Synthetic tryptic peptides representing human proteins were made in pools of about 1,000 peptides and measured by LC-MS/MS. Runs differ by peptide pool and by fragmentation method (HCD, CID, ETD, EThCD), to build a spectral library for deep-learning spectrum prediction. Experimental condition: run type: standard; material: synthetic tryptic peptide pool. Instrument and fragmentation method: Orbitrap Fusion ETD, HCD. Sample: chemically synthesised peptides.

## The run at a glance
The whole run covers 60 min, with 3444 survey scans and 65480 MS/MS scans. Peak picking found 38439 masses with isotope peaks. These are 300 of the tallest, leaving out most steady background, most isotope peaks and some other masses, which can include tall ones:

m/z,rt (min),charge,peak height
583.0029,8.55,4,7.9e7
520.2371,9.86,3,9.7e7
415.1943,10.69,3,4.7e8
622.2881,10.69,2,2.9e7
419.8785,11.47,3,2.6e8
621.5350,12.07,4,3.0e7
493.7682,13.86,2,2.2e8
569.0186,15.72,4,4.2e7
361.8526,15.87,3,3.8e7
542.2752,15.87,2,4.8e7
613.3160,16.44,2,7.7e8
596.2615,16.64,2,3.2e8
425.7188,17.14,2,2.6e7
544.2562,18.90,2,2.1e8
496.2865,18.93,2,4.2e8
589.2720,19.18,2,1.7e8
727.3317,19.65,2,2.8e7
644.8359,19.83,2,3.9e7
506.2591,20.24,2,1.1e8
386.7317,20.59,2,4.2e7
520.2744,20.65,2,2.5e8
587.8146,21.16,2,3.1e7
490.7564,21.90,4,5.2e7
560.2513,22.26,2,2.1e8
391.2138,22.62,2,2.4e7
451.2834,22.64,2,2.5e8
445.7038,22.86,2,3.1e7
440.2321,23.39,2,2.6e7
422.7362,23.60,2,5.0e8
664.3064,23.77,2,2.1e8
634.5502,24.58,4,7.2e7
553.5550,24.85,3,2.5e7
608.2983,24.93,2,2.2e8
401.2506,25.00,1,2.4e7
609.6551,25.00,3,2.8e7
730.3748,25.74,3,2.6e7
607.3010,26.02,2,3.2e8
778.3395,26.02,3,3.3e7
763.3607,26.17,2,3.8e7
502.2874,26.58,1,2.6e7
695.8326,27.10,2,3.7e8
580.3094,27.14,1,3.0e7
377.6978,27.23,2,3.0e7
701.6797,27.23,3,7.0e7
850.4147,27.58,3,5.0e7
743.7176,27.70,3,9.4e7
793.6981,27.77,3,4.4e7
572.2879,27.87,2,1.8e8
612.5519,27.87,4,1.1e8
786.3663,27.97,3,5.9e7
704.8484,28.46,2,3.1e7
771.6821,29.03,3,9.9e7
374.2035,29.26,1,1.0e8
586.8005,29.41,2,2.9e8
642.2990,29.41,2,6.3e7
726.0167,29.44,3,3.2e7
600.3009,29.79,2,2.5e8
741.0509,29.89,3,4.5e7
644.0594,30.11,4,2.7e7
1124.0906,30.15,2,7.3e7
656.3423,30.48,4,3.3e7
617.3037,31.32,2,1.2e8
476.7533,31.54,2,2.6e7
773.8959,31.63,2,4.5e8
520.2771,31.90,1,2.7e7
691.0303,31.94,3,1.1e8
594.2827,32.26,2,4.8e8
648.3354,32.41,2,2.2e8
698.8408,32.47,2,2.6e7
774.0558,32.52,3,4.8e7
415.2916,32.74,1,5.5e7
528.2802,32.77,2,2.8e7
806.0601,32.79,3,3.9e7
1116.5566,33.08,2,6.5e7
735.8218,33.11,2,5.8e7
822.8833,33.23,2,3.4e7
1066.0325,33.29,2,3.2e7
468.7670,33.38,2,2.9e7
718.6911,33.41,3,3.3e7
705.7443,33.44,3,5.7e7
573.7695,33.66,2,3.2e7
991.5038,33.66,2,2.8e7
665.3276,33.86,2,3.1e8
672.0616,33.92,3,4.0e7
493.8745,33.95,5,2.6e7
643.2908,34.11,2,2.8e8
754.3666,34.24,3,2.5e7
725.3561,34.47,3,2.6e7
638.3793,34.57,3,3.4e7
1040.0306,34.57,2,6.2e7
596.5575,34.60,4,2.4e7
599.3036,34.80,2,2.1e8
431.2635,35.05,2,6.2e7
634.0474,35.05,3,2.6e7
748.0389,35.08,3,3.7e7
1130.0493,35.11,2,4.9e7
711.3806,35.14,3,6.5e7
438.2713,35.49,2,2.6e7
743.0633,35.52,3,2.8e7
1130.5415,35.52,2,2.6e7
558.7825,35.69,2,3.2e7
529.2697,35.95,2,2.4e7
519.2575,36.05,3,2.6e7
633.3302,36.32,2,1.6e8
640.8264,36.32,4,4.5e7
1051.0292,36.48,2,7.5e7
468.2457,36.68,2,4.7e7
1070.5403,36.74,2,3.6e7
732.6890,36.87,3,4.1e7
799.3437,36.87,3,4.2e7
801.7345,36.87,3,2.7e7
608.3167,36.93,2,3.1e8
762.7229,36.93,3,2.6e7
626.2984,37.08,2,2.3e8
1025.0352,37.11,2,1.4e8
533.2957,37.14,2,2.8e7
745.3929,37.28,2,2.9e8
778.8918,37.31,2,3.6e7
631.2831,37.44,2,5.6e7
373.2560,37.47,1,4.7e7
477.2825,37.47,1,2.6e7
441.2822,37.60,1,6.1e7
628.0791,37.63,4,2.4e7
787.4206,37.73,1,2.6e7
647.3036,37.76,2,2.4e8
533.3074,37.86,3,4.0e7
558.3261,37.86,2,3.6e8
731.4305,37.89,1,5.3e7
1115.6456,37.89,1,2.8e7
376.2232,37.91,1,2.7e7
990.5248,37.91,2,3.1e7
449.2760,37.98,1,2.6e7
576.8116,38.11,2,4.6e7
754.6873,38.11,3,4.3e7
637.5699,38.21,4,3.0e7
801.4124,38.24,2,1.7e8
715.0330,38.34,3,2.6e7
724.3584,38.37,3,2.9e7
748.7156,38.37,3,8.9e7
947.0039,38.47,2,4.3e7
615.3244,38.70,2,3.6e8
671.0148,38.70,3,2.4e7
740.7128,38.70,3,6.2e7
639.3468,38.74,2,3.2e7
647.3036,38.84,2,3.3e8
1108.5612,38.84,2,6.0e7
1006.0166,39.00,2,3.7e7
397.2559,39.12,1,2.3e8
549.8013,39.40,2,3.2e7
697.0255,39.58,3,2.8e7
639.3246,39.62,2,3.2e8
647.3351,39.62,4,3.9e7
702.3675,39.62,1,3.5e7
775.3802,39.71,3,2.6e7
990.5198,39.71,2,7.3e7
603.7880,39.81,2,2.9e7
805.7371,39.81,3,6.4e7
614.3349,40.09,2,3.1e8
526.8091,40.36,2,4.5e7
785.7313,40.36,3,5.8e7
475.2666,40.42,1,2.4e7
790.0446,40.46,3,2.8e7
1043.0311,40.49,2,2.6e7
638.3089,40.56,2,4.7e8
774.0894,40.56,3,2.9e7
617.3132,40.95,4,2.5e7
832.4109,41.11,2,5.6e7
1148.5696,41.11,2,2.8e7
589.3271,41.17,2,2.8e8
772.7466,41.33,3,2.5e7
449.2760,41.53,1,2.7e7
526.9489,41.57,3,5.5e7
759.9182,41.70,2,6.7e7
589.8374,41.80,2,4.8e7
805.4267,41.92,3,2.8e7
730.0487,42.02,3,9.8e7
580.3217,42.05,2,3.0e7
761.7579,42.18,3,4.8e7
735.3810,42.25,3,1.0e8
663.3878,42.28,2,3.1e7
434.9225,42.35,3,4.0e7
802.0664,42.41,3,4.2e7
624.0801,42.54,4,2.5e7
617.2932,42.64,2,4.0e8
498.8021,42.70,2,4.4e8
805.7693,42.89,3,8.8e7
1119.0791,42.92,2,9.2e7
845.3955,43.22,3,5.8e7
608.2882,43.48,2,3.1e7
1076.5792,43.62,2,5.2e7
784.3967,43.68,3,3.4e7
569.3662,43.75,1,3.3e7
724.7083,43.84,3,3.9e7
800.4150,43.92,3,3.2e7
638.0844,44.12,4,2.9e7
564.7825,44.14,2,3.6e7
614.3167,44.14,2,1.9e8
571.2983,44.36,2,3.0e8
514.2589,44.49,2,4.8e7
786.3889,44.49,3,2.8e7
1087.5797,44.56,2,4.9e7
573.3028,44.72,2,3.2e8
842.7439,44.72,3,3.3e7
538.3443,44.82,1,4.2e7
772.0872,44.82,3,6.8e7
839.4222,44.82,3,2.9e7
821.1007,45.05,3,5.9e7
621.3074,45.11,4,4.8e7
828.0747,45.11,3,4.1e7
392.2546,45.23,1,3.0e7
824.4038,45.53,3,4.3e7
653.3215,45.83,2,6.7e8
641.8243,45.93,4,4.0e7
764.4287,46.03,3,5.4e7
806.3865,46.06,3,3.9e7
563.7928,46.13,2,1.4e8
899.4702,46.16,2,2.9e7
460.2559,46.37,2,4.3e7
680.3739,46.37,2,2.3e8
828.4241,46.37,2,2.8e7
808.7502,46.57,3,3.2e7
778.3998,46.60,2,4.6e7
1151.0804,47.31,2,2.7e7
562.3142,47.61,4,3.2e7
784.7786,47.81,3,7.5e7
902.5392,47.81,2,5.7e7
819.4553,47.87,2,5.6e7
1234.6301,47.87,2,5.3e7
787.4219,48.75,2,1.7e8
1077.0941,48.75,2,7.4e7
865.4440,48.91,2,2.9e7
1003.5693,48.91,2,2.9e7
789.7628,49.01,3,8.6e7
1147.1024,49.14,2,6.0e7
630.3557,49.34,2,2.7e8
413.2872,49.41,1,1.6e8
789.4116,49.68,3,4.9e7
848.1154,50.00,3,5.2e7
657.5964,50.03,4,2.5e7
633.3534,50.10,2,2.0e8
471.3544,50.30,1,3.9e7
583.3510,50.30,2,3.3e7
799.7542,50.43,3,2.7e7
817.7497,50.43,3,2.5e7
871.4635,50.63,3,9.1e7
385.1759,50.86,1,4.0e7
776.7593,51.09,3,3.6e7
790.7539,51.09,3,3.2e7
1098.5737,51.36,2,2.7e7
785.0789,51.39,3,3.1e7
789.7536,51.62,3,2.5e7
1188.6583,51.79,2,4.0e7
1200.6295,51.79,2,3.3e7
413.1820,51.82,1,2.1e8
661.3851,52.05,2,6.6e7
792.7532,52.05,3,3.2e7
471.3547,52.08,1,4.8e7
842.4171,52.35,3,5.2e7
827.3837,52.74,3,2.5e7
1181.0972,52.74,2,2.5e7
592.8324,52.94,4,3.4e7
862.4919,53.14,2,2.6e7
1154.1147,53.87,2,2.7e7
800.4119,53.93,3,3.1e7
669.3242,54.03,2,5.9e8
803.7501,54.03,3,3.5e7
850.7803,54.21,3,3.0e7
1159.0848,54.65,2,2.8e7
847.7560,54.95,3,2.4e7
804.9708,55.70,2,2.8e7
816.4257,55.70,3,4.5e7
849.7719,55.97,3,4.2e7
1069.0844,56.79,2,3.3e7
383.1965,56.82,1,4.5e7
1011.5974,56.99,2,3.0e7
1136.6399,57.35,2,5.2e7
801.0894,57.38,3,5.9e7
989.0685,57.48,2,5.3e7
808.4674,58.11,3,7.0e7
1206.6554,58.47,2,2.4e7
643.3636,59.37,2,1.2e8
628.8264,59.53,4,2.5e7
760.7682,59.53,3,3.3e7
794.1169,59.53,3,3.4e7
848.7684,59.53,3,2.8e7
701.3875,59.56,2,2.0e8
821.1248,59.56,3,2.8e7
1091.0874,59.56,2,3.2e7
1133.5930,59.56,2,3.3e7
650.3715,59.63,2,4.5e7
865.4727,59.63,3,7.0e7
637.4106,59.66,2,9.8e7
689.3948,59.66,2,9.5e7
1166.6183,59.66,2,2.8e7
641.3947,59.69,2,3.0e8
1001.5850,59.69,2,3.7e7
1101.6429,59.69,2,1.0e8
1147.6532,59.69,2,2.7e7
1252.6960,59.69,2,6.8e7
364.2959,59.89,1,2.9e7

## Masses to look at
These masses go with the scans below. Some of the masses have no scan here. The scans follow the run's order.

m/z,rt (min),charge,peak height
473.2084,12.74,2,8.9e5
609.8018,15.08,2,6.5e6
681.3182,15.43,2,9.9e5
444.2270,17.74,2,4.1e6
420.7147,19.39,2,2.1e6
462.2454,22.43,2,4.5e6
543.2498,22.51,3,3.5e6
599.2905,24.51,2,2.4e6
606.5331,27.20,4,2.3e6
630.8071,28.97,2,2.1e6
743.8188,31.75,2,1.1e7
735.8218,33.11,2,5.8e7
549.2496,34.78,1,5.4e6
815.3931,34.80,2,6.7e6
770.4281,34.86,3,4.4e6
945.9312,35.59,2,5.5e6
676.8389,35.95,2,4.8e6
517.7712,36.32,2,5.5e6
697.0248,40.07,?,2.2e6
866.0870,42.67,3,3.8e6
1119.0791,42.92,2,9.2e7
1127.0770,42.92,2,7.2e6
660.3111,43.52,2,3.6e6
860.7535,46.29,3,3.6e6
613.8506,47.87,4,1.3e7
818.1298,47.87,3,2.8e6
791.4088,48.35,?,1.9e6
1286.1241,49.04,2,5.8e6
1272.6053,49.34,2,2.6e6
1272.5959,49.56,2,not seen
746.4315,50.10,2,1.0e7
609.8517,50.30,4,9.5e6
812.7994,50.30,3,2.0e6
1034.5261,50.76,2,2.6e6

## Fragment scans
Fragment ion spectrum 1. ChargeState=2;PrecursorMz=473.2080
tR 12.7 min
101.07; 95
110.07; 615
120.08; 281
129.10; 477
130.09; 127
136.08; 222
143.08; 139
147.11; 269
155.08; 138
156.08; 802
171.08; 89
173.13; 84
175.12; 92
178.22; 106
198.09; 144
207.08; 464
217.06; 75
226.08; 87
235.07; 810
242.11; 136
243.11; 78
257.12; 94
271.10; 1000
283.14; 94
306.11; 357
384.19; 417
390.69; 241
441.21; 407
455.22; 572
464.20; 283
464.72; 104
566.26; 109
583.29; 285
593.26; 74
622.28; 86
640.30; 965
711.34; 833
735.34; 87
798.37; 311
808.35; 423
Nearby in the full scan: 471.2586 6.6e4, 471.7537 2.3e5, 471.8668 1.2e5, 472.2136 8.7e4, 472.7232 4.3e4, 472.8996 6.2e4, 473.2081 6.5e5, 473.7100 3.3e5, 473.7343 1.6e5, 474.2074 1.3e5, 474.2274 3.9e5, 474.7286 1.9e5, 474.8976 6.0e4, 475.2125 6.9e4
Top hit: M(+15.99)SAGQALDH
Confidence: very strong, 99%
Marked peaks:
101.07: immonium Q
110.07: immonium H
156.08: y1
171.08: b2-CH4SO
207.08: a2
217.06: b2-H2O
235.07: b2
242.11: b3-CH4SO
257.12: int AGQ
271.10: y2
283.14: y5-H2O++
306.11: b3
384.19: y3
390.69: y8-H2O++
441.21: precursor-CH4SO++
455.22: y4
464.20: precursor-H2O++
566.26: y5-NH3
583.29: y5
640.30: y6
711.34: y7
798.37: y8

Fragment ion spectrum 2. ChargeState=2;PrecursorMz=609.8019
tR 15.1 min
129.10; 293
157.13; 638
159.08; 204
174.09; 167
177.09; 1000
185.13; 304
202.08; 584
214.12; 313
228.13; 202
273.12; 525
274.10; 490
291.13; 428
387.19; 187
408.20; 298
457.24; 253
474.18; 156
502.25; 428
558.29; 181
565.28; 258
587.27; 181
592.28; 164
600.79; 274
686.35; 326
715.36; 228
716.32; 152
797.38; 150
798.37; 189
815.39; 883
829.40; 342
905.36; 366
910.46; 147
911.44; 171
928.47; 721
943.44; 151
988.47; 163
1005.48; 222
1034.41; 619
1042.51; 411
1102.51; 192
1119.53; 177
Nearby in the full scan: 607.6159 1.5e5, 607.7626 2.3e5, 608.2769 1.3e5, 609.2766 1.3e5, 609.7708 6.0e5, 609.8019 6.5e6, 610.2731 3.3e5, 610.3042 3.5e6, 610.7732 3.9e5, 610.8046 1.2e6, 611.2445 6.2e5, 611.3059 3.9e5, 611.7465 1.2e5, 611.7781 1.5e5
Top hit: VNKDTQELNSA
Confidence: very strong, 99%
Marked peaks:
159.08: y2-H2O
174.09: int NS-CO
177.09: y2
202.08: int NS
214.12: b2
228.13: int LN
273.12: y3-H2O
274.10: y3-NH3
291.13: y3
387.19: y4-NH3
408.20: b7++
457.24: b4
474.18: int DTQE
558.29: b5
565.28: b10++
600.79: precursor-H2O++
686.35: b6
797.38: b7-H2O
798.37: b7-NH3
815.39: b7
910.46: b8-H2O
911.44: b8-NH3
928.47: b8
1005.48: y9
1042.51: b9
1102.51: y10-NH3
1119.53: y10

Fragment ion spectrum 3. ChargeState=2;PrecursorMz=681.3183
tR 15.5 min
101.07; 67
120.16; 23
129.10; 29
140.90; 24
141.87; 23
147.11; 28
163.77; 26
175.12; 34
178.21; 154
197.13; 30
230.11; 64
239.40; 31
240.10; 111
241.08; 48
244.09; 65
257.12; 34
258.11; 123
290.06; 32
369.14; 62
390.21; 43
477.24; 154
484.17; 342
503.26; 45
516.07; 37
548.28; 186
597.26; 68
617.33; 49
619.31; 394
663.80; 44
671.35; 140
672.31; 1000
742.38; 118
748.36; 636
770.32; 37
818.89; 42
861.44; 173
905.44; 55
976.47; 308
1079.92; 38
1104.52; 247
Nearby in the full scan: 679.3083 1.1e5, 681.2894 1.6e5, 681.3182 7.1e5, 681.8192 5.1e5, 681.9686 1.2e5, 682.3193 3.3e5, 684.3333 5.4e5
Top hit: QEQDIEAASSQR
Confidence: very strong, 99%
Marked peaks:
101.07: a1
175.12: y1
230.11: a2
240.10: b2-H2O
241.08: b2-NH3
244.09: int QD
258.11: b2
369.14: b3-NH3
390.21: y3
477.24: y4
484.17: b4-NH3
548.28: y5
597.26: b5-NH3
619.31: y6
672.31: precursor-H2O++
748.36: y7
861.44: y8
976.47: y9
1104.52: y10

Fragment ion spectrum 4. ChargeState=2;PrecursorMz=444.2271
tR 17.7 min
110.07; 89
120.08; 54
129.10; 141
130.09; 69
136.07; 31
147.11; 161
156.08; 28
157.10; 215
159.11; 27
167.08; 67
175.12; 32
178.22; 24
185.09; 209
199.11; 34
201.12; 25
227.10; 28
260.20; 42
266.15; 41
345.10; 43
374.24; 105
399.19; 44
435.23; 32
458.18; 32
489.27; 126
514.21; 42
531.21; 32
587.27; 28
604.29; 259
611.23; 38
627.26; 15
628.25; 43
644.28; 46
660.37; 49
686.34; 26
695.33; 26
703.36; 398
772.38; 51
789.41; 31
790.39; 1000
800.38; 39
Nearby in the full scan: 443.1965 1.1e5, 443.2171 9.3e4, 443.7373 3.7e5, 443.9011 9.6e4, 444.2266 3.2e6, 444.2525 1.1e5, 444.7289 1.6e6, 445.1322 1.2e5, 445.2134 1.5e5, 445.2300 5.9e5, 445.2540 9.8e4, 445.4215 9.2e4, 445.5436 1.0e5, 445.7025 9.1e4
Top hit: PSVDDNLK
Confidence: weak, 50%
Alternatives: PSVDDNIK - weak, 50%
The sequence fits with Ile and with Leu.
Marked peaks, taking the likeliest candidate:
129.10: y1-H2O
130.09: y1-NH3
147.11: y1
157.10: a2
167.08: b2-H2O
185.09: b2
260.20: y2
266.15: b3-H2O
345.10: int DDN
374.24: y3
399.19: b4
435.23: precursor-H2O++
458.18: int DDNL
489.27: y4
514.21: b5
587.27: y5-NH3
604.29: y5
611.23: b6-NH3
628.25: b6
686.34: y6-NH3
703.36: y6
772.38: y7-H2O
790.39: y7

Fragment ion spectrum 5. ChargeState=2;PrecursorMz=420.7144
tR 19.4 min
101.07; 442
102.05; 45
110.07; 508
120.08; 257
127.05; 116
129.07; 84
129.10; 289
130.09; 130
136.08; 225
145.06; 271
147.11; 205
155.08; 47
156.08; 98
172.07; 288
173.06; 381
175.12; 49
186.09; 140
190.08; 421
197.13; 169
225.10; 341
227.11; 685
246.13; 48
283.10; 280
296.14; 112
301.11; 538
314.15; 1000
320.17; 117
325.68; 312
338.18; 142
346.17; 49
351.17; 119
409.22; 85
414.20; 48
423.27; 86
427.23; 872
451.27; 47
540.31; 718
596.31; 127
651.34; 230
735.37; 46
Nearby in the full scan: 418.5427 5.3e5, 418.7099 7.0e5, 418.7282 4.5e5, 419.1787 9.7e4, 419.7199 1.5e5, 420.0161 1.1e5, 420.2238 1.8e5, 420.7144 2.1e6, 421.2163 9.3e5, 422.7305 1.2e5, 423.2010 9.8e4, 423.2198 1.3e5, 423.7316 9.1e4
Top hit: DGQIISHA
Confidence: very strong, 99%
Marked peaks:
101.07: immonium Q
110.07: immonium H
145.06: a2
173.06: b2
186.09: int GQ
225.10: int SH
227.11: y2
283.10: b3-H2O
296.14: y3-H2O
301.11: b3
314.15: y3
320.17: int ISH-H2O
325.68: y6-H2O++
338.18: int ISH
409.22: y4-H2O
414.20: b4
427.23: y4
451.27: int IISH
540.31: y5
596.31: b6-H2O
651.34: y6-NH3

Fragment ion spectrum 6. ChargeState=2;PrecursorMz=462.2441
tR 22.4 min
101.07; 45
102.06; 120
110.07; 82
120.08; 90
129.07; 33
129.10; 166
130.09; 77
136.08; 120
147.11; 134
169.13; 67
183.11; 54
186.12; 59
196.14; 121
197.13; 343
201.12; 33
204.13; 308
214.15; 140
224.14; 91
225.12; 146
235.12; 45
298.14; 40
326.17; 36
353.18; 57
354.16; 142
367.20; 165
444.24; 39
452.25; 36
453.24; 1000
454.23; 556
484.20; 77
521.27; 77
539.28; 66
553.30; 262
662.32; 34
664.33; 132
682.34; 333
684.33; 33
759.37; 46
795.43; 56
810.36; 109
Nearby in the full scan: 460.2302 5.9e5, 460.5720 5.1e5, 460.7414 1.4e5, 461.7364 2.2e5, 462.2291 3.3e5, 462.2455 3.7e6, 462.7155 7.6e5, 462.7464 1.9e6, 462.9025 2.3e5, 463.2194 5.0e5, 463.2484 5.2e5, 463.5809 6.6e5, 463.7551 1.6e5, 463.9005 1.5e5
Top hit: QLEVSYGK
Confidence: very strong, 99%
Marked peaks:
101.07: a1
102.06: immonium E
129.10: y1-H2O
130.09: y1-NH3
136.08: immonium Y
147.11: y1
186.12: y2-H2O
204.13: y2
214.15: a2
224.14: b2-H2O
225.12: b2-NH3
353.18: b3-H2O
354.16: b3-NH3
367.20: y3
452.25: b4-H2O
453.24: precursor-H2O++
454.23: y4
539.28: b5-H2O
553.30: y5
664.33: y6-H2O
682.34: y6
759.37: b7-H2O
795.43: y7

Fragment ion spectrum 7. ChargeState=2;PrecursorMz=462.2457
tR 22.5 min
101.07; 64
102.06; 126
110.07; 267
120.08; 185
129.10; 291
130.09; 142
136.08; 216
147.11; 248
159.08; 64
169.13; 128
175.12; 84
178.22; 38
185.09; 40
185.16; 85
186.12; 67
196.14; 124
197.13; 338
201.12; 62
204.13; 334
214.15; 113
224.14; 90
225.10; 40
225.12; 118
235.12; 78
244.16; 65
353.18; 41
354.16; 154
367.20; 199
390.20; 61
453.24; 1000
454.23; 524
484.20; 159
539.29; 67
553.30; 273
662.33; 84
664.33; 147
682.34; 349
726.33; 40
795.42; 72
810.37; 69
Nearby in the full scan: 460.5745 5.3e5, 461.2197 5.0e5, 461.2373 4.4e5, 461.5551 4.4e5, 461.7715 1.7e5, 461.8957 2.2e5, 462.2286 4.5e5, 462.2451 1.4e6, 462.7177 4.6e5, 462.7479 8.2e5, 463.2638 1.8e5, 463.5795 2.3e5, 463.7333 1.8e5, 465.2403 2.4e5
The same precursor as scan 6 and at about the same time. Recurring here: scan 6's y1, y2, y3, y4, y5, y6 and y7.
Top hit: QLEVSYGK
Confidence: very strong, 99%
Marked peaks:
101.07: a1
102.06: immonium E
129.10: y1-H2O
130.09: y1-NH3
136.08: immonium Y
147.11: y1
186.12: y2-H2O
204.13: y2
214.15: a2
224.14: b2-H2O
225.12: b2-NH3
353.18: b3-H2O
354.16: b3-NH3
367.20: y3
453.24: precursor-H2O++
454.23: y4
539.29: b5-H2O
553.30: y5
664.33: y6-H2O
682.34: y6
795.42: y7

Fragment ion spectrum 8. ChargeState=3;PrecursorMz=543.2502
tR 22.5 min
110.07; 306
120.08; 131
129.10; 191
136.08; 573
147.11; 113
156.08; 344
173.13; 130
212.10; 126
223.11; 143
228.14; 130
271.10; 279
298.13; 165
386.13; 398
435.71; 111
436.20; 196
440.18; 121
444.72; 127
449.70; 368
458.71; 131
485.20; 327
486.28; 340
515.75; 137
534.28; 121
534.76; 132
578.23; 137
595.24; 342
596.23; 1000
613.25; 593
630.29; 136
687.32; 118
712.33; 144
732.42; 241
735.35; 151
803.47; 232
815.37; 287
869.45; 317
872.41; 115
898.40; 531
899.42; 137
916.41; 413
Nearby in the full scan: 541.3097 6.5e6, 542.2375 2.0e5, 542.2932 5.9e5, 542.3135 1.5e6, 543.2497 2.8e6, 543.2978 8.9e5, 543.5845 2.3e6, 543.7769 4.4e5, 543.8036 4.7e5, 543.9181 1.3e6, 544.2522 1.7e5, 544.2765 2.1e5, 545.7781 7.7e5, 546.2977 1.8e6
Top hit: YSIHEGQTVQVDDH
Confidence: very strong, 99%
Marked peaks:
110.07: immonium H
136.08: immonium Y
156.08: y1
223.11: a2
228.14: int VQ
271.10: y2
298.13: y5-H2O++
386.13: y3
449.70: b8-H2O++
458.71: b8++
485.20: y4
595.24: y5-H2O
596.23: y5-NH3
613.25: y5
630.29: b5
687.32: b6
712.33: y6
815.37: b7
898.40: b8-H2O
916.41: b8

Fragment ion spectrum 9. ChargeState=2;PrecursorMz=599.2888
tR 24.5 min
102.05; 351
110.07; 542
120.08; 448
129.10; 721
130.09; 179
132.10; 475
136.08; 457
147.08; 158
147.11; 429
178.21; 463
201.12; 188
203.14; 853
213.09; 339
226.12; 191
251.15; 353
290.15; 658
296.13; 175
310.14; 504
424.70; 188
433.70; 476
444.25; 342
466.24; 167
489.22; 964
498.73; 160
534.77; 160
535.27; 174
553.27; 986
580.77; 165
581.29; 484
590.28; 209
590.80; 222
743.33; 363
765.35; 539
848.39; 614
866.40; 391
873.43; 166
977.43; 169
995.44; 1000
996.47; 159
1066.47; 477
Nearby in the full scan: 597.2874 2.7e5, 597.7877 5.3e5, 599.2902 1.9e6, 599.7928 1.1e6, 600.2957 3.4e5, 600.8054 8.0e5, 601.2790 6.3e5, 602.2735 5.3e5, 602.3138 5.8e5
Top hit: none found

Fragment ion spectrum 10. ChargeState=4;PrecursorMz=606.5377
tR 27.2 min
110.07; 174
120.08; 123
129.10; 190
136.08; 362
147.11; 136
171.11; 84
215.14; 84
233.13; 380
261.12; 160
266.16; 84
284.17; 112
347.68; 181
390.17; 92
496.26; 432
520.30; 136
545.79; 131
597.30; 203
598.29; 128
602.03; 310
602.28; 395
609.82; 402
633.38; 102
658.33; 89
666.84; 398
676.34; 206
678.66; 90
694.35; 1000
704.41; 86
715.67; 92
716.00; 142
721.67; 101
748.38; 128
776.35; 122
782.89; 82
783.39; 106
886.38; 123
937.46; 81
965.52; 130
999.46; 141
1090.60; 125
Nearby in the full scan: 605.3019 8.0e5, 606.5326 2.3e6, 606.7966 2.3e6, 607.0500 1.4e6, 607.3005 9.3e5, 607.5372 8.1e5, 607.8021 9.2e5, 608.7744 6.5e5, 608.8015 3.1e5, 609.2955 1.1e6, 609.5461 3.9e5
Top hit: PYEC(+57.02)SEC(+57.02)GKSFLSSSALHVHK
Confidence: strong, 90%
Marked peaks:
110.07: immonium H
120.08: immonium F
129.10: y1-H2O
136.08: immonium Y
147.11: y1
233.13: a2
261.12: b2
266.16: y2-H2O
284.17: y2
390.17: b3
520.30: y4
602.03: precursor-H2O++++
602.28: precursor-NH3++++
633.38: y5
678.66: y18+++
704.41: y6
721.67: y19+++
937.46: y17++
965.52: y9

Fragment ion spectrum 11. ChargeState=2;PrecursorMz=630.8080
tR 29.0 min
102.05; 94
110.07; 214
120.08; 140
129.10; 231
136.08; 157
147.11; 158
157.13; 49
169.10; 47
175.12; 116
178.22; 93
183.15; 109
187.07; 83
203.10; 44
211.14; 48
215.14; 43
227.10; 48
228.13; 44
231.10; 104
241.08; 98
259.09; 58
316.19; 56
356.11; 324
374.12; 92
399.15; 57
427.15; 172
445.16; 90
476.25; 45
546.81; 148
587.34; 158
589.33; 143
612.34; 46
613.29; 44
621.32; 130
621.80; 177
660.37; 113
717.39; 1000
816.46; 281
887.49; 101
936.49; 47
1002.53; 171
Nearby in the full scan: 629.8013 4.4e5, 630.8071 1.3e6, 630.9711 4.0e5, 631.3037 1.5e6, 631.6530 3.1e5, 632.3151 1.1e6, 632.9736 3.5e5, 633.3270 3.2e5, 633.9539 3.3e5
Top hit: EEDAVGALTEAR
Confidence: very strong, 99%
Marked peaks:
102.05: a1
175.12: y1
187.07: int DA
215.14: int LT
228.13: int AVG
231.10: a2
241.08: b2-H2O
259.09: b2
356.11: b3-H2O
374.12: b3
427.15: b4-H2O
445.16: b4
476.25: y4
589.33: y5
621.80: precursor-H2O++
660.37: y6
717.39: y7
816.46: y8
887.49: y9
1002.53: y10

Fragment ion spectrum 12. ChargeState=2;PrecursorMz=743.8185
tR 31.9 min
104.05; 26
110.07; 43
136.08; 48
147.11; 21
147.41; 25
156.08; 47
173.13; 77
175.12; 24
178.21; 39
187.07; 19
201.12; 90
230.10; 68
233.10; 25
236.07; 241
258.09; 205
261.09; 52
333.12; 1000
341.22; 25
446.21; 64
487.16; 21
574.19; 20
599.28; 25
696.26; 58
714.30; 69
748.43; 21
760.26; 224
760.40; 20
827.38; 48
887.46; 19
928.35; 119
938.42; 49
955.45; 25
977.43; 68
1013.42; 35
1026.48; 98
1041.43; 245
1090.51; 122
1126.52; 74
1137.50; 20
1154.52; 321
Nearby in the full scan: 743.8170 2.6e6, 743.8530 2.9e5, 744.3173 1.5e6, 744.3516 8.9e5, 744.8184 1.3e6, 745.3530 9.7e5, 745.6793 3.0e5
Top hit: M(+15.99)DSHSGEPALLPC(+57.02)G
Confidence: very strong, 99%
Marked peaks:
104.05: immonium M
110.07: immonium H
187.07: int GE
230.10: int PC(+57.02)-CO
236.07: y2
258.09: int PC(+57.02)
333.12: y3
446.21: y4
487.16: b4
574.19: b5
696.26: b7-CH4SO
760.26: b7
928.35: b9
977.43: b10-CH4SO
1041.43: b10
1090.51: b11-CH4SO
1126.52: a11
1154.52: b11

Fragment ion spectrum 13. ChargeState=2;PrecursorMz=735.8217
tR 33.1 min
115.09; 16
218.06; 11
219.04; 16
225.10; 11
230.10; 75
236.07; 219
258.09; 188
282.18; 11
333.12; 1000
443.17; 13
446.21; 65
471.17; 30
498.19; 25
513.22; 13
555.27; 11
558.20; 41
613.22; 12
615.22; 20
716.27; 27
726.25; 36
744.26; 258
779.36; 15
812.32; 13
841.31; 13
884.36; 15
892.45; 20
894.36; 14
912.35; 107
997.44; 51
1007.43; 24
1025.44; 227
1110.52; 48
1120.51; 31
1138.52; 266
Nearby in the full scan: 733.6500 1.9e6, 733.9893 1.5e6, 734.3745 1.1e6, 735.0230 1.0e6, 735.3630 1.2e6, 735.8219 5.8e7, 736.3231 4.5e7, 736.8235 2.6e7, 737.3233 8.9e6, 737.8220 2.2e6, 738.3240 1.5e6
Relative to scan 12, this peptide measures about 15.99 Da lighter. Recurring here: that scan's y2, y3 and y4. Moved by the same mass: scan 12's b4 to 471.17, b5 to 558.20, b7 to 744.26, b9 to 912.35, b10 to 1025.44.
Top hit: MDSHSGEPALLPC(+57.02)G
Confidence: very strong, 99%
Marked peaks:
218.06: y2-H2O
225.10: int SH
230.10: int PC(+57.02)-CO
236.07: y2
258.09: int PC(+57.02)
282.18: int PAL
333.12: y3
443.17: a4
446.21: y4
471.17: b4
513.22: b10++
558.20: b5
615.22: b6
716.27: a7
726.25: b7-H2O
744.26: b7
841.31: b8
884.36: a9
912.35: b9
997.44: a10
1007.43: b10-H2O
1025.44: b10
1110.52: a11
1120.51: b11-H2O
1138.52: b11

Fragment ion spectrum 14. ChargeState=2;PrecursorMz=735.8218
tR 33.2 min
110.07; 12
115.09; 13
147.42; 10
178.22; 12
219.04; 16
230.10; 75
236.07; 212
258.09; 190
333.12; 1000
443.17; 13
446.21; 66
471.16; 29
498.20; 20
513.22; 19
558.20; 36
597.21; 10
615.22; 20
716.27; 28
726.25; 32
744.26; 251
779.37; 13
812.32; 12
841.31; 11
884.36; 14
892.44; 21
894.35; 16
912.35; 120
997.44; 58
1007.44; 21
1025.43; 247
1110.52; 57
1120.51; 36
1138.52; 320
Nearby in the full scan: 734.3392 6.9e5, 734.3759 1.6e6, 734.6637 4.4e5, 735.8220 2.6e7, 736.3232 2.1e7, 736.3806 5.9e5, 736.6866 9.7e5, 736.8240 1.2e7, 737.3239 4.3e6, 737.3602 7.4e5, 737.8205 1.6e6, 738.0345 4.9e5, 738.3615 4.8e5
The same precursor as scan 13 and at about the same time. The peaks in common include that scan's b8, b9, b10, b10++, b11, y2, y3 and y4.
Top hit: MDSHSGEPALLPC(+57.02)G
Confidence: very strong, 99%
Marked peaks:
110.07: immonium H
230.10: int PC(+57.02)-CO
236.07: y2
258.09: int PC(+57.02)
333.12: y3
443.17: a4
446.21: y4
471.16: b4
513.22: b10++
558.20: b5
597.21: b6-H2O
615.22: b6
716.27: a7
726.25: b7-H2O
744.26: b7
841.31: b8
884.36: a9
912.35: b9
997.44: a10
1025.43: b10
1110.52: a11
1120.51: b11-H2O
1138.52: b11

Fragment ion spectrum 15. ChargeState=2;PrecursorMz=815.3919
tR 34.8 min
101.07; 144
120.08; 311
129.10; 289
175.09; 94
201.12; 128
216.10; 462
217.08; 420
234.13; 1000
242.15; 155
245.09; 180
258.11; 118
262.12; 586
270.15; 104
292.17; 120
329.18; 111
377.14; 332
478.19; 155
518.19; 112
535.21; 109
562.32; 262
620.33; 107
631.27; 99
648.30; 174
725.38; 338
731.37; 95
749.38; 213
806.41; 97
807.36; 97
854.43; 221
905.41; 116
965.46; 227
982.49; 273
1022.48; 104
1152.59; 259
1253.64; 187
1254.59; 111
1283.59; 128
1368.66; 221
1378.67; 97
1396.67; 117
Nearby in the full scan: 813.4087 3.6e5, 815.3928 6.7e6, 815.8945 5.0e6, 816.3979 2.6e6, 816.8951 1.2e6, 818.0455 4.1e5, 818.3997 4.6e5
Top hit: NFDTGLQEYKSLQS
Confidence: very strong, 99%
Marked peaks:
101.07: immonium Q
120.08: immonium F
201.12: int SL
216.10: y2-H2O
217.08: y2-NH3
234.13: a2
242.15: int LQ
245.09: b2-NH3
258.11: int QE
262.12: b2
292.17: int YK
329.18: y3-H2O
377.14: b3
478.19: b4
518.19: b5-NH3
535.21: b5
562.32: y5
631.27: b6-NH3
648.30: b6
725.38: y6
854.43: y7
905.41: b8
965.46: y8-NH3
982.49: y8
1152.59: y10
1253.64: y11
1283.59: b11
1368.66: y12
1378.67: b12-H2O
1396.67: b12

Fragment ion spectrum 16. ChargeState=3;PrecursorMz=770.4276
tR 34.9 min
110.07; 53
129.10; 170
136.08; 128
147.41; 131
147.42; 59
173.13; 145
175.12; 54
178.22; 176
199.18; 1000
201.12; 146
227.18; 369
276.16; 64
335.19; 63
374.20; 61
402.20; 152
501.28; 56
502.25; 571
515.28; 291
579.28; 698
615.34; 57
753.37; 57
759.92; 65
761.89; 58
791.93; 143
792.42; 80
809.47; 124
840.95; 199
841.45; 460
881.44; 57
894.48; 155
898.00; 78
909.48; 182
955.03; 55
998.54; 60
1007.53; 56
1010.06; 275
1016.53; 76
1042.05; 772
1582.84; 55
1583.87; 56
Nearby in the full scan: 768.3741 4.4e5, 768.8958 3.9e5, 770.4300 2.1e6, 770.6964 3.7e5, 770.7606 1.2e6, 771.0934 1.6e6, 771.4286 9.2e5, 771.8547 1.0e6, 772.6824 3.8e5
Top hit: IISSNIVSGTTTKITTIPM(+15.99)TSK
Confidence: very strong, 99%
Marked peaks:
129.10: y1-H2O
173.13: int IS-CO
199.18: a2
201.12: int IS
227.18: b2
335.19: y3
402.20: int ISSN
515.28: b5
579.28: y5
759.92: y15-CH4SO++
791.93: y15++
809.47: b16++
841.45: y16++
894.48: y8
898.00: y17++
955.03: y18++
998.54: y19++
1007.53: y9
1010.06: y20-CH4SO++
1042.05: y20++
1582.84: y15

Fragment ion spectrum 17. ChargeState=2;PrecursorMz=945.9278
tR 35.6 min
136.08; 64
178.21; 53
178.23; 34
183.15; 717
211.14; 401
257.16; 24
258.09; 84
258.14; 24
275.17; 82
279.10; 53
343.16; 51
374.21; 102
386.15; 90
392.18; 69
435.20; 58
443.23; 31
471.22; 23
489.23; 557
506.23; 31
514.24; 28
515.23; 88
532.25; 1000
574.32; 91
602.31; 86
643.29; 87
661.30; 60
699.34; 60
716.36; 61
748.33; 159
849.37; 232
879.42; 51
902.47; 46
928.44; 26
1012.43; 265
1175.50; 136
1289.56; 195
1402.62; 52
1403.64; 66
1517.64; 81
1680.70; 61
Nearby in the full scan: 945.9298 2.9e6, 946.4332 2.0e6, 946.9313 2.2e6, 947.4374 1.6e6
Top hit: PIYDINYYTSEPC(+57.02)QK
Confidence: strong, 90%
Marked peaks:
136.08: immonium Y
183.15: a2
211.14: b2
257.16: y2-H2O
258.09: int PC(+57.02)
258.14: y2-NH3
275.17: y2
279.10: int YD
343.16: int DIN
374.21: b3
386.15: int PC(+57.02)Q
392.18: int IYD
435.20: y3
471.22: b4-H2O
489.23: b4
506.23: int YDIN
514.24: y4-H2O
515.23: y4-NH3
532.25: y4
574.32: a5
602.31: b5
643.29: y5-H2O
661.30: y5
699.34: b6-NH3
716.36: b6
748.33: y6
849.37: y7
879.42: b7
1012.43: y8
1175.50: y9
1402.62: y11
1403.64: y11 M+1
1517.64: y12
1680.70: y13

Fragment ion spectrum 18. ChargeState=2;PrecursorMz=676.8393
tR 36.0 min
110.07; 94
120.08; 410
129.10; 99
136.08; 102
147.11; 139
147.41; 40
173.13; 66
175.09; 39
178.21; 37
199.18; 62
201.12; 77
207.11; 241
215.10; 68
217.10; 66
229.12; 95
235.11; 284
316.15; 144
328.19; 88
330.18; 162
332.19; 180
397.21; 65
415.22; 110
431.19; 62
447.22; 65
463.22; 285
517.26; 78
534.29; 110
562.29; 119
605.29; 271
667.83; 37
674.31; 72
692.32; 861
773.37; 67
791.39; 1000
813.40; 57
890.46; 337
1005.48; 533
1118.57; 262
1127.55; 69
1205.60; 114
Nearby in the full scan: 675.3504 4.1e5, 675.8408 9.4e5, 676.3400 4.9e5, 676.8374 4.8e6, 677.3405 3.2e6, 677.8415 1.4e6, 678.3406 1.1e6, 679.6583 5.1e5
Top hit: FSLDVVSGTDGQK
Confidence: very strong, 99%
Marked peaks:
120.08: immonium F
129.10: y1-H2O
147.11: y1
173.13: int SL-CO
201.12: int SL
207.11: a2
215.10: int DV
217.10: b2-H2O
229.12: int LD
235.11: b2
316.15: int SLD
328.19: int LDV
330.18: b3-H2O
332.19: y3
415.22: int SLDV
447.22: y4
463.22: b4
534.29: a5
562.29: b5
605.29: y6
667.83: precursor-H2O++
674.31: y7-H2O
692.32: y7
773.37: y8-H2O
791.39: y8
890.46: y9
1005.48: y10
1118.57: y11
1205.60: y12

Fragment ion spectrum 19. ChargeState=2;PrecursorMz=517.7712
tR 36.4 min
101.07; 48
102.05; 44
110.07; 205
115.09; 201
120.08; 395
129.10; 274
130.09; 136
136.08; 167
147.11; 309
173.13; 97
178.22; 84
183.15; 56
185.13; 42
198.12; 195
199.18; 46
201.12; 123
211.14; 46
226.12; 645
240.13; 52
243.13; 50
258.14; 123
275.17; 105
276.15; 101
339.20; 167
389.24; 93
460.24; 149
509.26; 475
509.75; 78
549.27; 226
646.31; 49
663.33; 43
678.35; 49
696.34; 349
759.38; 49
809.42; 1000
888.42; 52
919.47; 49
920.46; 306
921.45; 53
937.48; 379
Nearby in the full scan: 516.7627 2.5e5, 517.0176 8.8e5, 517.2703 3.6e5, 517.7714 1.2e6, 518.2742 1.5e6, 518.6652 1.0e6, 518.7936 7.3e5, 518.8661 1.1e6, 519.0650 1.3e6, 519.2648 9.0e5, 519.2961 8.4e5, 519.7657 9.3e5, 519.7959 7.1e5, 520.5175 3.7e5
Top hit: PQLFC(+57.02)LEK
Confidence: very strong, 99%
Marked peaks:
101.07: immonium Q
102.05: immonium E
120.08: immonium F
129.10: y1-H2O
130.09: y1-NH3
147.11: y1
198.12: a2
226.12: b2
243.13: int LE
258.14: y2-H2O
276.15: y2
339.20: b3
389.24: y3
460.24: y7-H2O++
509.26: precursor-NH3++
509.75: precursor-NH3++ M+1
549.27: y4
646.31: b5
696.34: y5
759.38: b6
809.42: y6
888.42: b7
919.47: y7-H2O
920.46: y7-NH3
937.48: y7

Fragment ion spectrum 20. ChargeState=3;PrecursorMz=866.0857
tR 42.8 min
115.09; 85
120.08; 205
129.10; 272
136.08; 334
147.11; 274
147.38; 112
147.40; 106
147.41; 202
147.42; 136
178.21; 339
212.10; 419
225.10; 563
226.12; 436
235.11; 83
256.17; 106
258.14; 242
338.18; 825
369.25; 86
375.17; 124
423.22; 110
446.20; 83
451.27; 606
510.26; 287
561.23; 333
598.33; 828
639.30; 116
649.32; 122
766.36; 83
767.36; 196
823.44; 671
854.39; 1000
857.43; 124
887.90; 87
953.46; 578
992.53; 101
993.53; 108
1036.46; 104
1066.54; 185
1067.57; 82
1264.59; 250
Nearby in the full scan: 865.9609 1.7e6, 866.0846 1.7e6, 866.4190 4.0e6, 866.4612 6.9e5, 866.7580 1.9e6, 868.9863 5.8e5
Top hit: SHLIFPQPNYADM(+15.99)LVSQESFEK
Confidence: very strong, 99%
Marked peaks:
120.08: immonium F
129.10: y1-H2O
136.08: immonium Y
147.11: y1
212.10: int PN
225.10: b2
226.12: int PQ
235.11: int YA
258.14: y2-H2O
338.18: b3
375.17: int PNY
423.22: y3
446.20: int PNYA
451.27: b4
510.26: y4
561.23: int PNYAD
598.33: b5
639.30: y5
767.36: y6
823.44: b7
854.39: y7
953.46: y8
1066.54: y9
1264.59: y11-CH4SO

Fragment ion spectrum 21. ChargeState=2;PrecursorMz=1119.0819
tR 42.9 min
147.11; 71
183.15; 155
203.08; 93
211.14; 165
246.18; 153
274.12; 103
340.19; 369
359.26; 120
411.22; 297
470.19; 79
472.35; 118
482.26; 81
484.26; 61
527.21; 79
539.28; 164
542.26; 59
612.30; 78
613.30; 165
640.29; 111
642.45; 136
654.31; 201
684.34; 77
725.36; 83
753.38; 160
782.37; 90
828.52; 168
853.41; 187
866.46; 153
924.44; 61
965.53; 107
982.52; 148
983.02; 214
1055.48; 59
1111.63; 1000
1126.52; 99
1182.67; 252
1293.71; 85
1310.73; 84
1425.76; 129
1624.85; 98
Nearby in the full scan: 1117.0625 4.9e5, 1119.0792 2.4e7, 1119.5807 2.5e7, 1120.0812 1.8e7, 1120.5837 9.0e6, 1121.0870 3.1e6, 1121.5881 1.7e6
Top hit: MAAPLEAQDQAPGEGEGLLIVK
Confidence: very strong, 99%
Marked peaks:
147.11: y1
183.15: int PL-CO
203.08: b2
211.14: int PL
246.18: y2
274.12: b3
340.19: int PLE
359.26: y3
411.22: int APLE
470.19: int PGEGE
472.35: y4
484.26: b5
527.21: int PGEGEG
539.28: int PLEAQ
613.30: b6
642.45: y6
654.31: int PLEAQD
684.34: b7
828.52: y8
982.52: y19++
983.02: y19++ M+1
1055.48: b10
1111.63: y11
1126.52: b11
1182.67: y12
1293.71: y13-NH3
1310.73: y13
1425.76: y14
1624.85: y16

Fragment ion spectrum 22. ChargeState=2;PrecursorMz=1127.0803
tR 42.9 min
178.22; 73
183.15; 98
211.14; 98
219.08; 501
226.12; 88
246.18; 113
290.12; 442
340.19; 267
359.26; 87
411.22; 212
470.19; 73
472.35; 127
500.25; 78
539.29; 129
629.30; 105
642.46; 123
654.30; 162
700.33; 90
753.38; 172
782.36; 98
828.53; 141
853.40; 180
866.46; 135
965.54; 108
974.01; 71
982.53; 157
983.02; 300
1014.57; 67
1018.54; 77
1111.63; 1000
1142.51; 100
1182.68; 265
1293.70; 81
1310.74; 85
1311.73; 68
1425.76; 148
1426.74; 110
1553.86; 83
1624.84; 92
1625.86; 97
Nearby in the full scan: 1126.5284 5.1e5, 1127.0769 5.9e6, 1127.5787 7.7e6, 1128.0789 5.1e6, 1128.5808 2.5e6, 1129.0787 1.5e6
Against scan 21, this peptide measures about 16.00 Da heavier. Recurring here: scan 21's y6, y8, y11, y12, y13, y14, y16 and y19++. Shifted by that mass: that scan's b2 to 219.08, b3 to 290.12, b5 to 500.25, b6 to 629.30, b7 to 700.33.
Top hit: M(+15.99)AAPLEAQDQAPGEGEGLLIVK
Confidence: very strong, 99%
Marked peaks:
183.15: int PL-CO
211.14: int PL
219.08: b2
226.12: b3-CH4SO
246.18: y2
290.12: b3
340.19: int PLE
359.26: y3
411.22: int APLE
470.19: int PGEGE
472.35: y4
500.25: b5
539.29: int PLEAQ
629.30: b6
642.46: y6
654.30: int PLEAQD
700.33: b7
828.53: y8
974.01: y19-NH3++
982.53: y19++
983.02: y19++ M+1
1014.57: y10
1111.63: y11
1142.51: b11
1182.68: y12
1293.70: y13-NH3
1310.74: y13
1311.73: y13 M+1
1425.76: y14
1624.84: y16
1625.86: y16 M+1

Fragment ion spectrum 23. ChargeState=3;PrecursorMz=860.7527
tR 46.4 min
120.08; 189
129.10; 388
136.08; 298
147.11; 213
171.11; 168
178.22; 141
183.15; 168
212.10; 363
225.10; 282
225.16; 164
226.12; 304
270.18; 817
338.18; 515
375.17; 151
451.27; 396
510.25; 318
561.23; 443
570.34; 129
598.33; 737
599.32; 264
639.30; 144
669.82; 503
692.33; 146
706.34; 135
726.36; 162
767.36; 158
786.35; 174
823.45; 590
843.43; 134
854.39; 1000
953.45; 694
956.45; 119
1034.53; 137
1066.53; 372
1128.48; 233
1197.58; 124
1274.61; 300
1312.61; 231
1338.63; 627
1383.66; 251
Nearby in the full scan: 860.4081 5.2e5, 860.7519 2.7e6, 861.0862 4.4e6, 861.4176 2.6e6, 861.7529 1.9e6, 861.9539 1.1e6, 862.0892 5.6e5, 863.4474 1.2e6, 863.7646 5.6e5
Against scan 20, the neutral mass is about 16.00 Da lighter. The peaks in common include scan 20's b7, y1, y4, y5, y6, y7, y8 and y9.
Top hit: SHLIFPQPNYADMLVSQESFEK
Confidence: very strong, 99%
Marked peaks:
120.08: immonium F
129.10: y1-H2O
136.08: immonium Y
147.11: y1
212.10: int PN
225.10: b2
226.12: int PQ
338.18: b3
375.17: int PNY
451.27: b4
510.25: y4
561.23: int PNYAD
570.34: a5
598.33: b5
639.30: y5
692.33: b12++
767.36: y6
823.45: b7
854.39: y7
953.45: y8
1034.53: b9
1066.53: y9
1312.61: y11
1383.66: b12

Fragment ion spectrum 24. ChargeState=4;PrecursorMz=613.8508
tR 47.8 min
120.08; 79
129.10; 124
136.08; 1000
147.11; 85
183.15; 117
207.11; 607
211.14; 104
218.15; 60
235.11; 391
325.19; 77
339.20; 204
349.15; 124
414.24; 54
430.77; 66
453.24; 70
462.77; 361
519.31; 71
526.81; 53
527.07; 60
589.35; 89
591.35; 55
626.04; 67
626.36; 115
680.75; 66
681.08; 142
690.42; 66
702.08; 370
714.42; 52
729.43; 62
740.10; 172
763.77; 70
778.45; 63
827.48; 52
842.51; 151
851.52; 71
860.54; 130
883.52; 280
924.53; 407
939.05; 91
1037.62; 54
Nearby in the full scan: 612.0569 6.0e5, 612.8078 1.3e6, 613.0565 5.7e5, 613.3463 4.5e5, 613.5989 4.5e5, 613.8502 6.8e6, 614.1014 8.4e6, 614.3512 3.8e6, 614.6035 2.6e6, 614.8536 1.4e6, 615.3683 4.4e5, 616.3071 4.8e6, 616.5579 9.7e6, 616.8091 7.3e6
Top hit: YANPLQPLKNIYLPHVM(+15.99)LLAK
Confidence: very strong, 99%
Marked peaks:
129.10: y1-H2O
136.08: immonium Y
147.11: y1
183.15: int PL-CO
207.11: a2
211.14: int PL
218.15: y2
235.11: b2
325.19: int NPL
339.20: int PLQ
349.15: b3
414.24: y7++
430.77: y8-CH4SO++
462.77: y8++
519.31: y9++
526.81: y18++++
527.07: y18++++ M+1
589.35: y15+++
591.35: y5
690.42: y6
702.08: y18+++
714.42: y12++
729.43: int PLKNIY
740.10: y19+++
763.77: y20+++
778.45: y13++
827.48: y7
851.52: y15-CH4SO++
860.54: y8-CH4SO
883.52: y15++
924.53: y8
939.05: y16-NH3++
1037.62: y9

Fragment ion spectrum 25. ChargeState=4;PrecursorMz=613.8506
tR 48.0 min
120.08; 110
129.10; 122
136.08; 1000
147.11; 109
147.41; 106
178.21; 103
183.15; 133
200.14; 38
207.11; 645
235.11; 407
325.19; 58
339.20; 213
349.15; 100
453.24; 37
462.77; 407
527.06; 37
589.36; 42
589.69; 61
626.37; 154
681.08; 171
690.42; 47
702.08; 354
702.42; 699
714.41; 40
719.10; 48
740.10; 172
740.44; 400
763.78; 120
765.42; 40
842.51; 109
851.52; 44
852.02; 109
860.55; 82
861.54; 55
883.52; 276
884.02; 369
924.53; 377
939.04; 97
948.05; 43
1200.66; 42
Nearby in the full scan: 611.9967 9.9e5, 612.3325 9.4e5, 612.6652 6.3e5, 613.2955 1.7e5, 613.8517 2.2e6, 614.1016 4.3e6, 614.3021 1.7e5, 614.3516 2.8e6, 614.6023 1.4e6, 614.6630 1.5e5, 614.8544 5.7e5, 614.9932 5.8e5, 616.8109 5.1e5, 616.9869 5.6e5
Same precursor as scan 24 and at about the same time. The peaks in common include scan 24's y8, y8++, y12++, y15++, y15+++, y18+++, y19+++ and y20+++.
Top hit: YANPLQPLKNIYLPHVM(+15.99)LLAK
Confidence: strong, 90%
Marked peaks:
129.10: y1-H2O
136.08: immonium Y
147.11: y1
200.14: y2-H2O
207.11: a2
235.11: b2
325.19: int NPL
339.20: int PLQ
349.15: b3
453.24: int NPLQ
462.77: y8++
589.36: y15+++
589.69: y15+++ M+1
690.42: y6
702.08: y18+++
702.42: y18+++ M+1
714.41: y12++
740.10: y19+++
740.44: y19+++ M+1
763.78: y20+++
851.52: y15-CH4SO++
860.55: y8-CH4SO
861.54: y8-CH4SO M+1
883.52: y15++
884.02: y15++ M+1
924.53: y8
939.04: y16-NH3++

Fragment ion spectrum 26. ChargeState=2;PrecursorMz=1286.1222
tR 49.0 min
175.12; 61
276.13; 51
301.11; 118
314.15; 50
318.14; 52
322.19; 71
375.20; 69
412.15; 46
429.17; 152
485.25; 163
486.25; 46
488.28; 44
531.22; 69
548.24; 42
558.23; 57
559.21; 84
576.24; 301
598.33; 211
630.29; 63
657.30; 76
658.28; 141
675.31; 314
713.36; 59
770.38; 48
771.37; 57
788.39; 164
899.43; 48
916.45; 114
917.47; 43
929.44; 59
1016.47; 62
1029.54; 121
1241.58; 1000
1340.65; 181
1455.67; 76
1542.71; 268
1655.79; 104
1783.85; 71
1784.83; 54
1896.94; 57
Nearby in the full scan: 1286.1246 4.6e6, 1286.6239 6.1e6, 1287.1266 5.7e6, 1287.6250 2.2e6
Top hit: DGQQFVIQISDVPQSSEDIYFR
Confidence: very strong, 99%
Marked peaks:
175.12: y1
276.13: int QF
301.11: b3
314.15: int GQQ
322.19: y2
375.20: int QFV
412.15: b4-NH3
429.17: b4
485.25: y3
486.25: y3 M+1
488.28: int QFVI
548.24: a5
558.23: b5-H2O
559.21: b5-NH3
576.24: b5
598.33: y4
657.30: b6-H2O
658.28: b6-NH3
675.31: b6
713.36: y5
770.38: b7-H2O
771.37: b7-NH3
788.39: b7
899.43: b8-NH3
916.45: b8
917.47: b8 M+1
929.44: y7
1016.47: y8
1029.54: b9
1241.58: y10
1340.65: y11
1455.67: y12
1542.71: y13
1655.79: y14
1783.85: y15
1784.83: y15 M+1
1896.94: y16

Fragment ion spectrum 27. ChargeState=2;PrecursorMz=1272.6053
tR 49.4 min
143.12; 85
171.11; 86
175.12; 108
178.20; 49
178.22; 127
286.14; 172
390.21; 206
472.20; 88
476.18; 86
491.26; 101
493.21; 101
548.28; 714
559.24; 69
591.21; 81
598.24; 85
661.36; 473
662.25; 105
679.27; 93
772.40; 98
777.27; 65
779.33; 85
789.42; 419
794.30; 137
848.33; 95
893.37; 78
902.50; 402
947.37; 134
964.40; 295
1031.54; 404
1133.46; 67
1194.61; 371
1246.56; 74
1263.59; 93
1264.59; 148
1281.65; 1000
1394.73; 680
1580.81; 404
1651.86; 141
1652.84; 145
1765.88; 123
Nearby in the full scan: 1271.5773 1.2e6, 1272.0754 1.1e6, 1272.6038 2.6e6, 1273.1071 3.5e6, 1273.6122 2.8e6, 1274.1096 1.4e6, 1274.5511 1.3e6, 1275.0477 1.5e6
Top hit: AVDADSGYNAWLSYELQLGTGSAR
Confidence: very strong, 99%
Marked peaks:
143.12: a2
171.11: b2
175.12: y1
286.14: b3
390.21: y4
472.20: b5
491.26: y5
548.28: y6
559.24: b6
598.24: b7-H2O
661.36: y7
772.40: y8-NH3
779.33: b8
789.42: y8
902.50: y9
947.37: b10-NH3
964.40: b10
1031.54: y10
1133.46: b11-NH3
1194.61: y11
1281.65: y12
1394.73: y13
1580.81: y14
1651.86: y15
1652.84: y15 M+1
1765.88: y16

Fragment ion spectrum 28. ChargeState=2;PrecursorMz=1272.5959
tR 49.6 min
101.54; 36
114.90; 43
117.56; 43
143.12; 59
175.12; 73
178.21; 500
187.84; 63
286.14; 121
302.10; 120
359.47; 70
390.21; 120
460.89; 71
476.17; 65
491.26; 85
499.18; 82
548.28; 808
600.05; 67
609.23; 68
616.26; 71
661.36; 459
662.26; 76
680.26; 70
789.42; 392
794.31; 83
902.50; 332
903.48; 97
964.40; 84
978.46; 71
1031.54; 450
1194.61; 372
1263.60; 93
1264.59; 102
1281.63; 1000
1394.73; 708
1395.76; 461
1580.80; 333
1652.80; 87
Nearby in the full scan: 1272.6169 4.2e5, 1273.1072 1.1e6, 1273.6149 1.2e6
Same precursor as scan 27 and at about the same time. Shared peaks include that scan's y7, y8, y9, y10, y11, y12, y13 and y14.
Top hit: AVDADSGYNAWLSYELQLGTGSAR
Confidence: strong, 90%
Marked peaks:
143.12: a2
175.12: y1
286.14: b3
302.10: int DAD
390.21: y4
491.26: y5
548.28: y6
616.26: b7
661.36: y7
789.42: y8
902.50: y9
964.40: b10
1031.54: y10
1194.61: y11
1281.63: y12
1394.73: y13
1580.80: y14

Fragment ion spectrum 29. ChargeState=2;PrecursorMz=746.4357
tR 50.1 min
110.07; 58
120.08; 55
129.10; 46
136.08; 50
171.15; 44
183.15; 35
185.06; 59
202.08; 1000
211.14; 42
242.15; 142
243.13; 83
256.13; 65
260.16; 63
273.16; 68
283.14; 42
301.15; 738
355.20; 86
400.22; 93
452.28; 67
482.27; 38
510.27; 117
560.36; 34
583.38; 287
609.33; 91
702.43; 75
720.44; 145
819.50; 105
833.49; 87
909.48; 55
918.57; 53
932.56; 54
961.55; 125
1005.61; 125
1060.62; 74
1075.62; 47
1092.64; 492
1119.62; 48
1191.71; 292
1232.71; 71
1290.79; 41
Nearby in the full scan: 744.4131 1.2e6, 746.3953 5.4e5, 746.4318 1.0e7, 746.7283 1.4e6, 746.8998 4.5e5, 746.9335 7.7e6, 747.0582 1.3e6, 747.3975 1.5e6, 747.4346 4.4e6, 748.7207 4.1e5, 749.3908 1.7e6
Top hit: SNVVSSVVHPLLQL
Confidence: strong, 90%
Marked peaks:
110.07: immonium H
183.15: int PL-CO
185.06: b2-NH3
202.08: b2
211.14: int PL
242.15: y2-H2O
243.13: y2-NH3
260.16: y2
273.16: a3
283.14: b3-H2O
301.15: b3
400.22: b4
452.28: int PLLQ
583.38: y5
720.44: y6
819.50: y7
909.48: b9
918.57: y8
1005.61: y9
1075.62: y10-NH3
1092.64: y10
1119.62: b11
1191.71: y11
1232.71: b12
1290.79: y12

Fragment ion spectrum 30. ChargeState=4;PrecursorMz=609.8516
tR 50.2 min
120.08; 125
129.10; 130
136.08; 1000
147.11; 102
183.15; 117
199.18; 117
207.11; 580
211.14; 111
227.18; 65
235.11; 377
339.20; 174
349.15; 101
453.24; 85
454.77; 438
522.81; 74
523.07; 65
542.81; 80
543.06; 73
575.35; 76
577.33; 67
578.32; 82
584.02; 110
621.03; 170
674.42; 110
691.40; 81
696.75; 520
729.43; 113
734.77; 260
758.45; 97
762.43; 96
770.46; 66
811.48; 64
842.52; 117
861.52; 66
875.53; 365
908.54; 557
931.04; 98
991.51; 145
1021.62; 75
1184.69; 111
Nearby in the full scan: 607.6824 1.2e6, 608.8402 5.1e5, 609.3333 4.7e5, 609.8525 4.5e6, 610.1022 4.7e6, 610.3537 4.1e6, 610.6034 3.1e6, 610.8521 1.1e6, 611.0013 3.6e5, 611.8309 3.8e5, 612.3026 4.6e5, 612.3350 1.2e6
Compared with scan 25, the neutral mass is about 16.00 Da lighter. The peaks in common include that scan's b2, b3 and y1. Shifted by that mass, divided by the ion's charge: scan 25's y6 to 674.42, y8 to 908.54, y8++ to 454.77, y15++ to 875.53, y15+++ to 584.02.
Top hit: YANPLQPLKNIYLPHVMLLAK
Confidence: very strong, 99%
Marked peaks:
129.10: y1-H2O
136.08: immonium Y
147.11: y1
183.15: int PL-CO
199.18: int LL-CO
207.11: a2
211.14: int PL
227.18: int LL
235.11: b2
339.20: int PLQ
349.15: b3
453.24: int NPLQ
454.77: y8++
522.81: y18++++
523.07: y18++++ M+1
575.35: y5
578.32: int PHVML
584.02: y15+++
674.42: y6
691.40: int PHVMLL
696.75: y18+++
729.43: int PLKNIY
734.77: y19+++
758.45: y20+++
770.46: y13++
811.48: y7
875.53: y15++
908.54: y8
931.04: y16-NH3++
1021.62: y9
1184.69: y10

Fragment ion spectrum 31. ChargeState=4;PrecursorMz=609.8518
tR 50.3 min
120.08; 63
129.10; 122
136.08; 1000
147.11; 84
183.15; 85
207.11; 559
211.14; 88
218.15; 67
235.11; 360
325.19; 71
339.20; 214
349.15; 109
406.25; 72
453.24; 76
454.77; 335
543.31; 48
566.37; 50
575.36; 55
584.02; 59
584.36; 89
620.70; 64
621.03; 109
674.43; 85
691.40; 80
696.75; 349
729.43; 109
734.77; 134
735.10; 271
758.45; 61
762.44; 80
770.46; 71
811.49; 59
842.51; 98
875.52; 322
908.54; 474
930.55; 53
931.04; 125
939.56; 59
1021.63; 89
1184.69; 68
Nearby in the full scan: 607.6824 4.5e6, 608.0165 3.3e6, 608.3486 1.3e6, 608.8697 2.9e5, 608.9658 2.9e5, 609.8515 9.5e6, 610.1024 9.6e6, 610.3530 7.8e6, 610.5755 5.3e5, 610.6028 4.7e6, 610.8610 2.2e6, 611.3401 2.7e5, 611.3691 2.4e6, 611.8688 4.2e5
The same precursor as scan 30 and at about the same time. Shared peaks include that scan's y9, y10, y13++, y15++, y15+++, y18+++, y19+++ and y20+++.
Top hit: YANPLQPLKNIYLPHVMLLAK
Confidence: very strong, 99%
Marked peaks:
129.10: y1-H2O
136.08: immonium Y
147.11: y1
183.15: int PL-CO
207.11: a2
211.14: int PL
218.15: y2
235.11: b2
325.19: int NPL
339.20: int PLQ
349.15: b3
406.25: y7++
453.24: int NPLQ
454.77: y8++
566.37: int PLKNI
575.36: y5
584.02: y15+++
584.36: y15+++ M+1
674.43: y6
691.40: int PHVMLL
696.75: y18+++
729.43: int PLKNIY
734.77: y19+++
735.10: y19+++ M+1
758.45: y20+++
770.46: y13++
811.49: y7
875.52: y15++
908.54: y8
931.04: y16-NH3++
939.56: y16++
1021.63: y9
1184.69: y10

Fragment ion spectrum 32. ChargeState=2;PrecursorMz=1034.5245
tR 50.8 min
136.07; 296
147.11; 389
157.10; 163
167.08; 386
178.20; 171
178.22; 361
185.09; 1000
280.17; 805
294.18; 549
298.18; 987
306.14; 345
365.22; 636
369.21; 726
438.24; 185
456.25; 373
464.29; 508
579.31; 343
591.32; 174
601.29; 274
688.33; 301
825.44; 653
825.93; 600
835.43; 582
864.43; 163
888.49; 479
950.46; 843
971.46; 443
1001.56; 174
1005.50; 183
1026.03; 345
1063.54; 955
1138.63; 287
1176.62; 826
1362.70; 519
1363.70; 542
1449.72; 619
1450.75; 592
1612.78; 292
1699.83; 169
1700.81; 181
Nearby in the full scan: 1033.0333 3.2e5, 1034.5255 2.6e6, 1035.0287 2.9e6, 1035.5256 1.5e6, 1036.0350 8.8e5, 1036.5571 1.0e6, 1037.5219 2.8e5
Top hit: PSIASYSWLLDQQDVAFK
Confidence: very strong, 99%
Marked peaks:
136.07: immonium Y
147.11: y1
157.10: a2
167.08: b2-H2O
185.09: b2
280.17: b3-H2O
294.18: y2
298.18: b3
365.22: y3
369.21: b4
438.24: b5-H2O
456.25: b5
464.29: y4
579.31: y5
601.29: b6-H2O
688.33: b7-H2O
835.43: y7
950.46: y8
1005.50: b9
1063.54: y9
1176.62: y10
1362.70: y11
1363.70: y11 M+1
1449.72: y12
1612.78: y13
1699.83: y14
1700.81: y14 M+1

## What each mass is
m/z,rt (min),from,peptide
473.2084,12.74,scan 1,M(+15.99)SAGQALDH
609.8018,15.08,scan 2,VNKDTQELNSA
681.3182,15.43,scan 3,QEQDIEAASSQR
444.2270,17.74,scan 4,PSVDDNLK (I or L uncertain)
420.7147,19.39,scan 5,DGQIISHA
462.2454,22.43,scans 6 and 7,QLEVSYGK
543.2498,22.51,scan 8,YSIHEGQTVQVDDH
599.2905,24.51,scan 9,unknown
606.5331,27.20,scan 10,PYEC(+57.02)SEC(+57.02)GKSFLSSSALHVHK
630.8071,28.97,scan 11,EEDAVGALTEAR
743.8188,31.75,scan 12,M(+15.99)DSHSGEPALLPC(+57.02)G
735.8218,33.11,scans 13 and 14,MDSHSGEPALLPC(+57.02)G
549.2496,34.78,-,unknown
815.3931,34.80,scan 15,NFDTGLQEYKSLQS
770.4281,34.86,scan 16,IISSNIVSGTTTKITTIPM(+15.99)TSK
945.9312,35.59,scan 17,PIYDINYYTSEPC(+57.02)QK
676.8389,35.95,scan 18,FSLDVVSGTDGQK
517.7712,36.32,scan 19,PQLFC(+57.02)LEK
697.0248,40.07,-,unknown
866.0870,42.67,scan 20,SHLIFPQPNYADM(+15.99)LVSQESFEK
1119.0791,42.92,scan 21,MAAPLEAQDQAPGEGEGLLIVK
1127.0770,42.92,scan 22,M(+15.99)AAPLEAQDQAPGEGEGLLIVK
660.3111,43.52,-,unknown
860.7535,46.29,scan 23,SHLIFPQPNYADMLVSQESFEK
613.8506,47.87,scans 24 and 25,YANPLQPLKNIYLPHVM(+15.99)LLAK
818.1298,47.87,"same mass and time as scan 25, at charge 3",YANPLQPLKNIYLPHVM(+15.99)LLAK
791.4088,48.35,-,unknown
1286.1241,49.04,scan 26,DGQQFVIQISDVPQSSEDIYFR
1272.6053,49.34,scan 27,AVDADSGYNAWLSYELQLGTGSAR
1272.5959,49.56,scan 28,AVDADSGYNAWLSYELQLGTGSAR
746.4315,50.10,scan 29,SNVVSSVVHPLLQL
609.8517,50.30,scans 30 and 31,YANPLQPLKNIYLPHVMLLAK
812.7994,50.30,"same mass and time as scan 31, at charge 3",YANPLQPLKNIYLPHVMLLAK
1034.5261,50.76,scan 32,PSIASYSWLLDQQDVAFK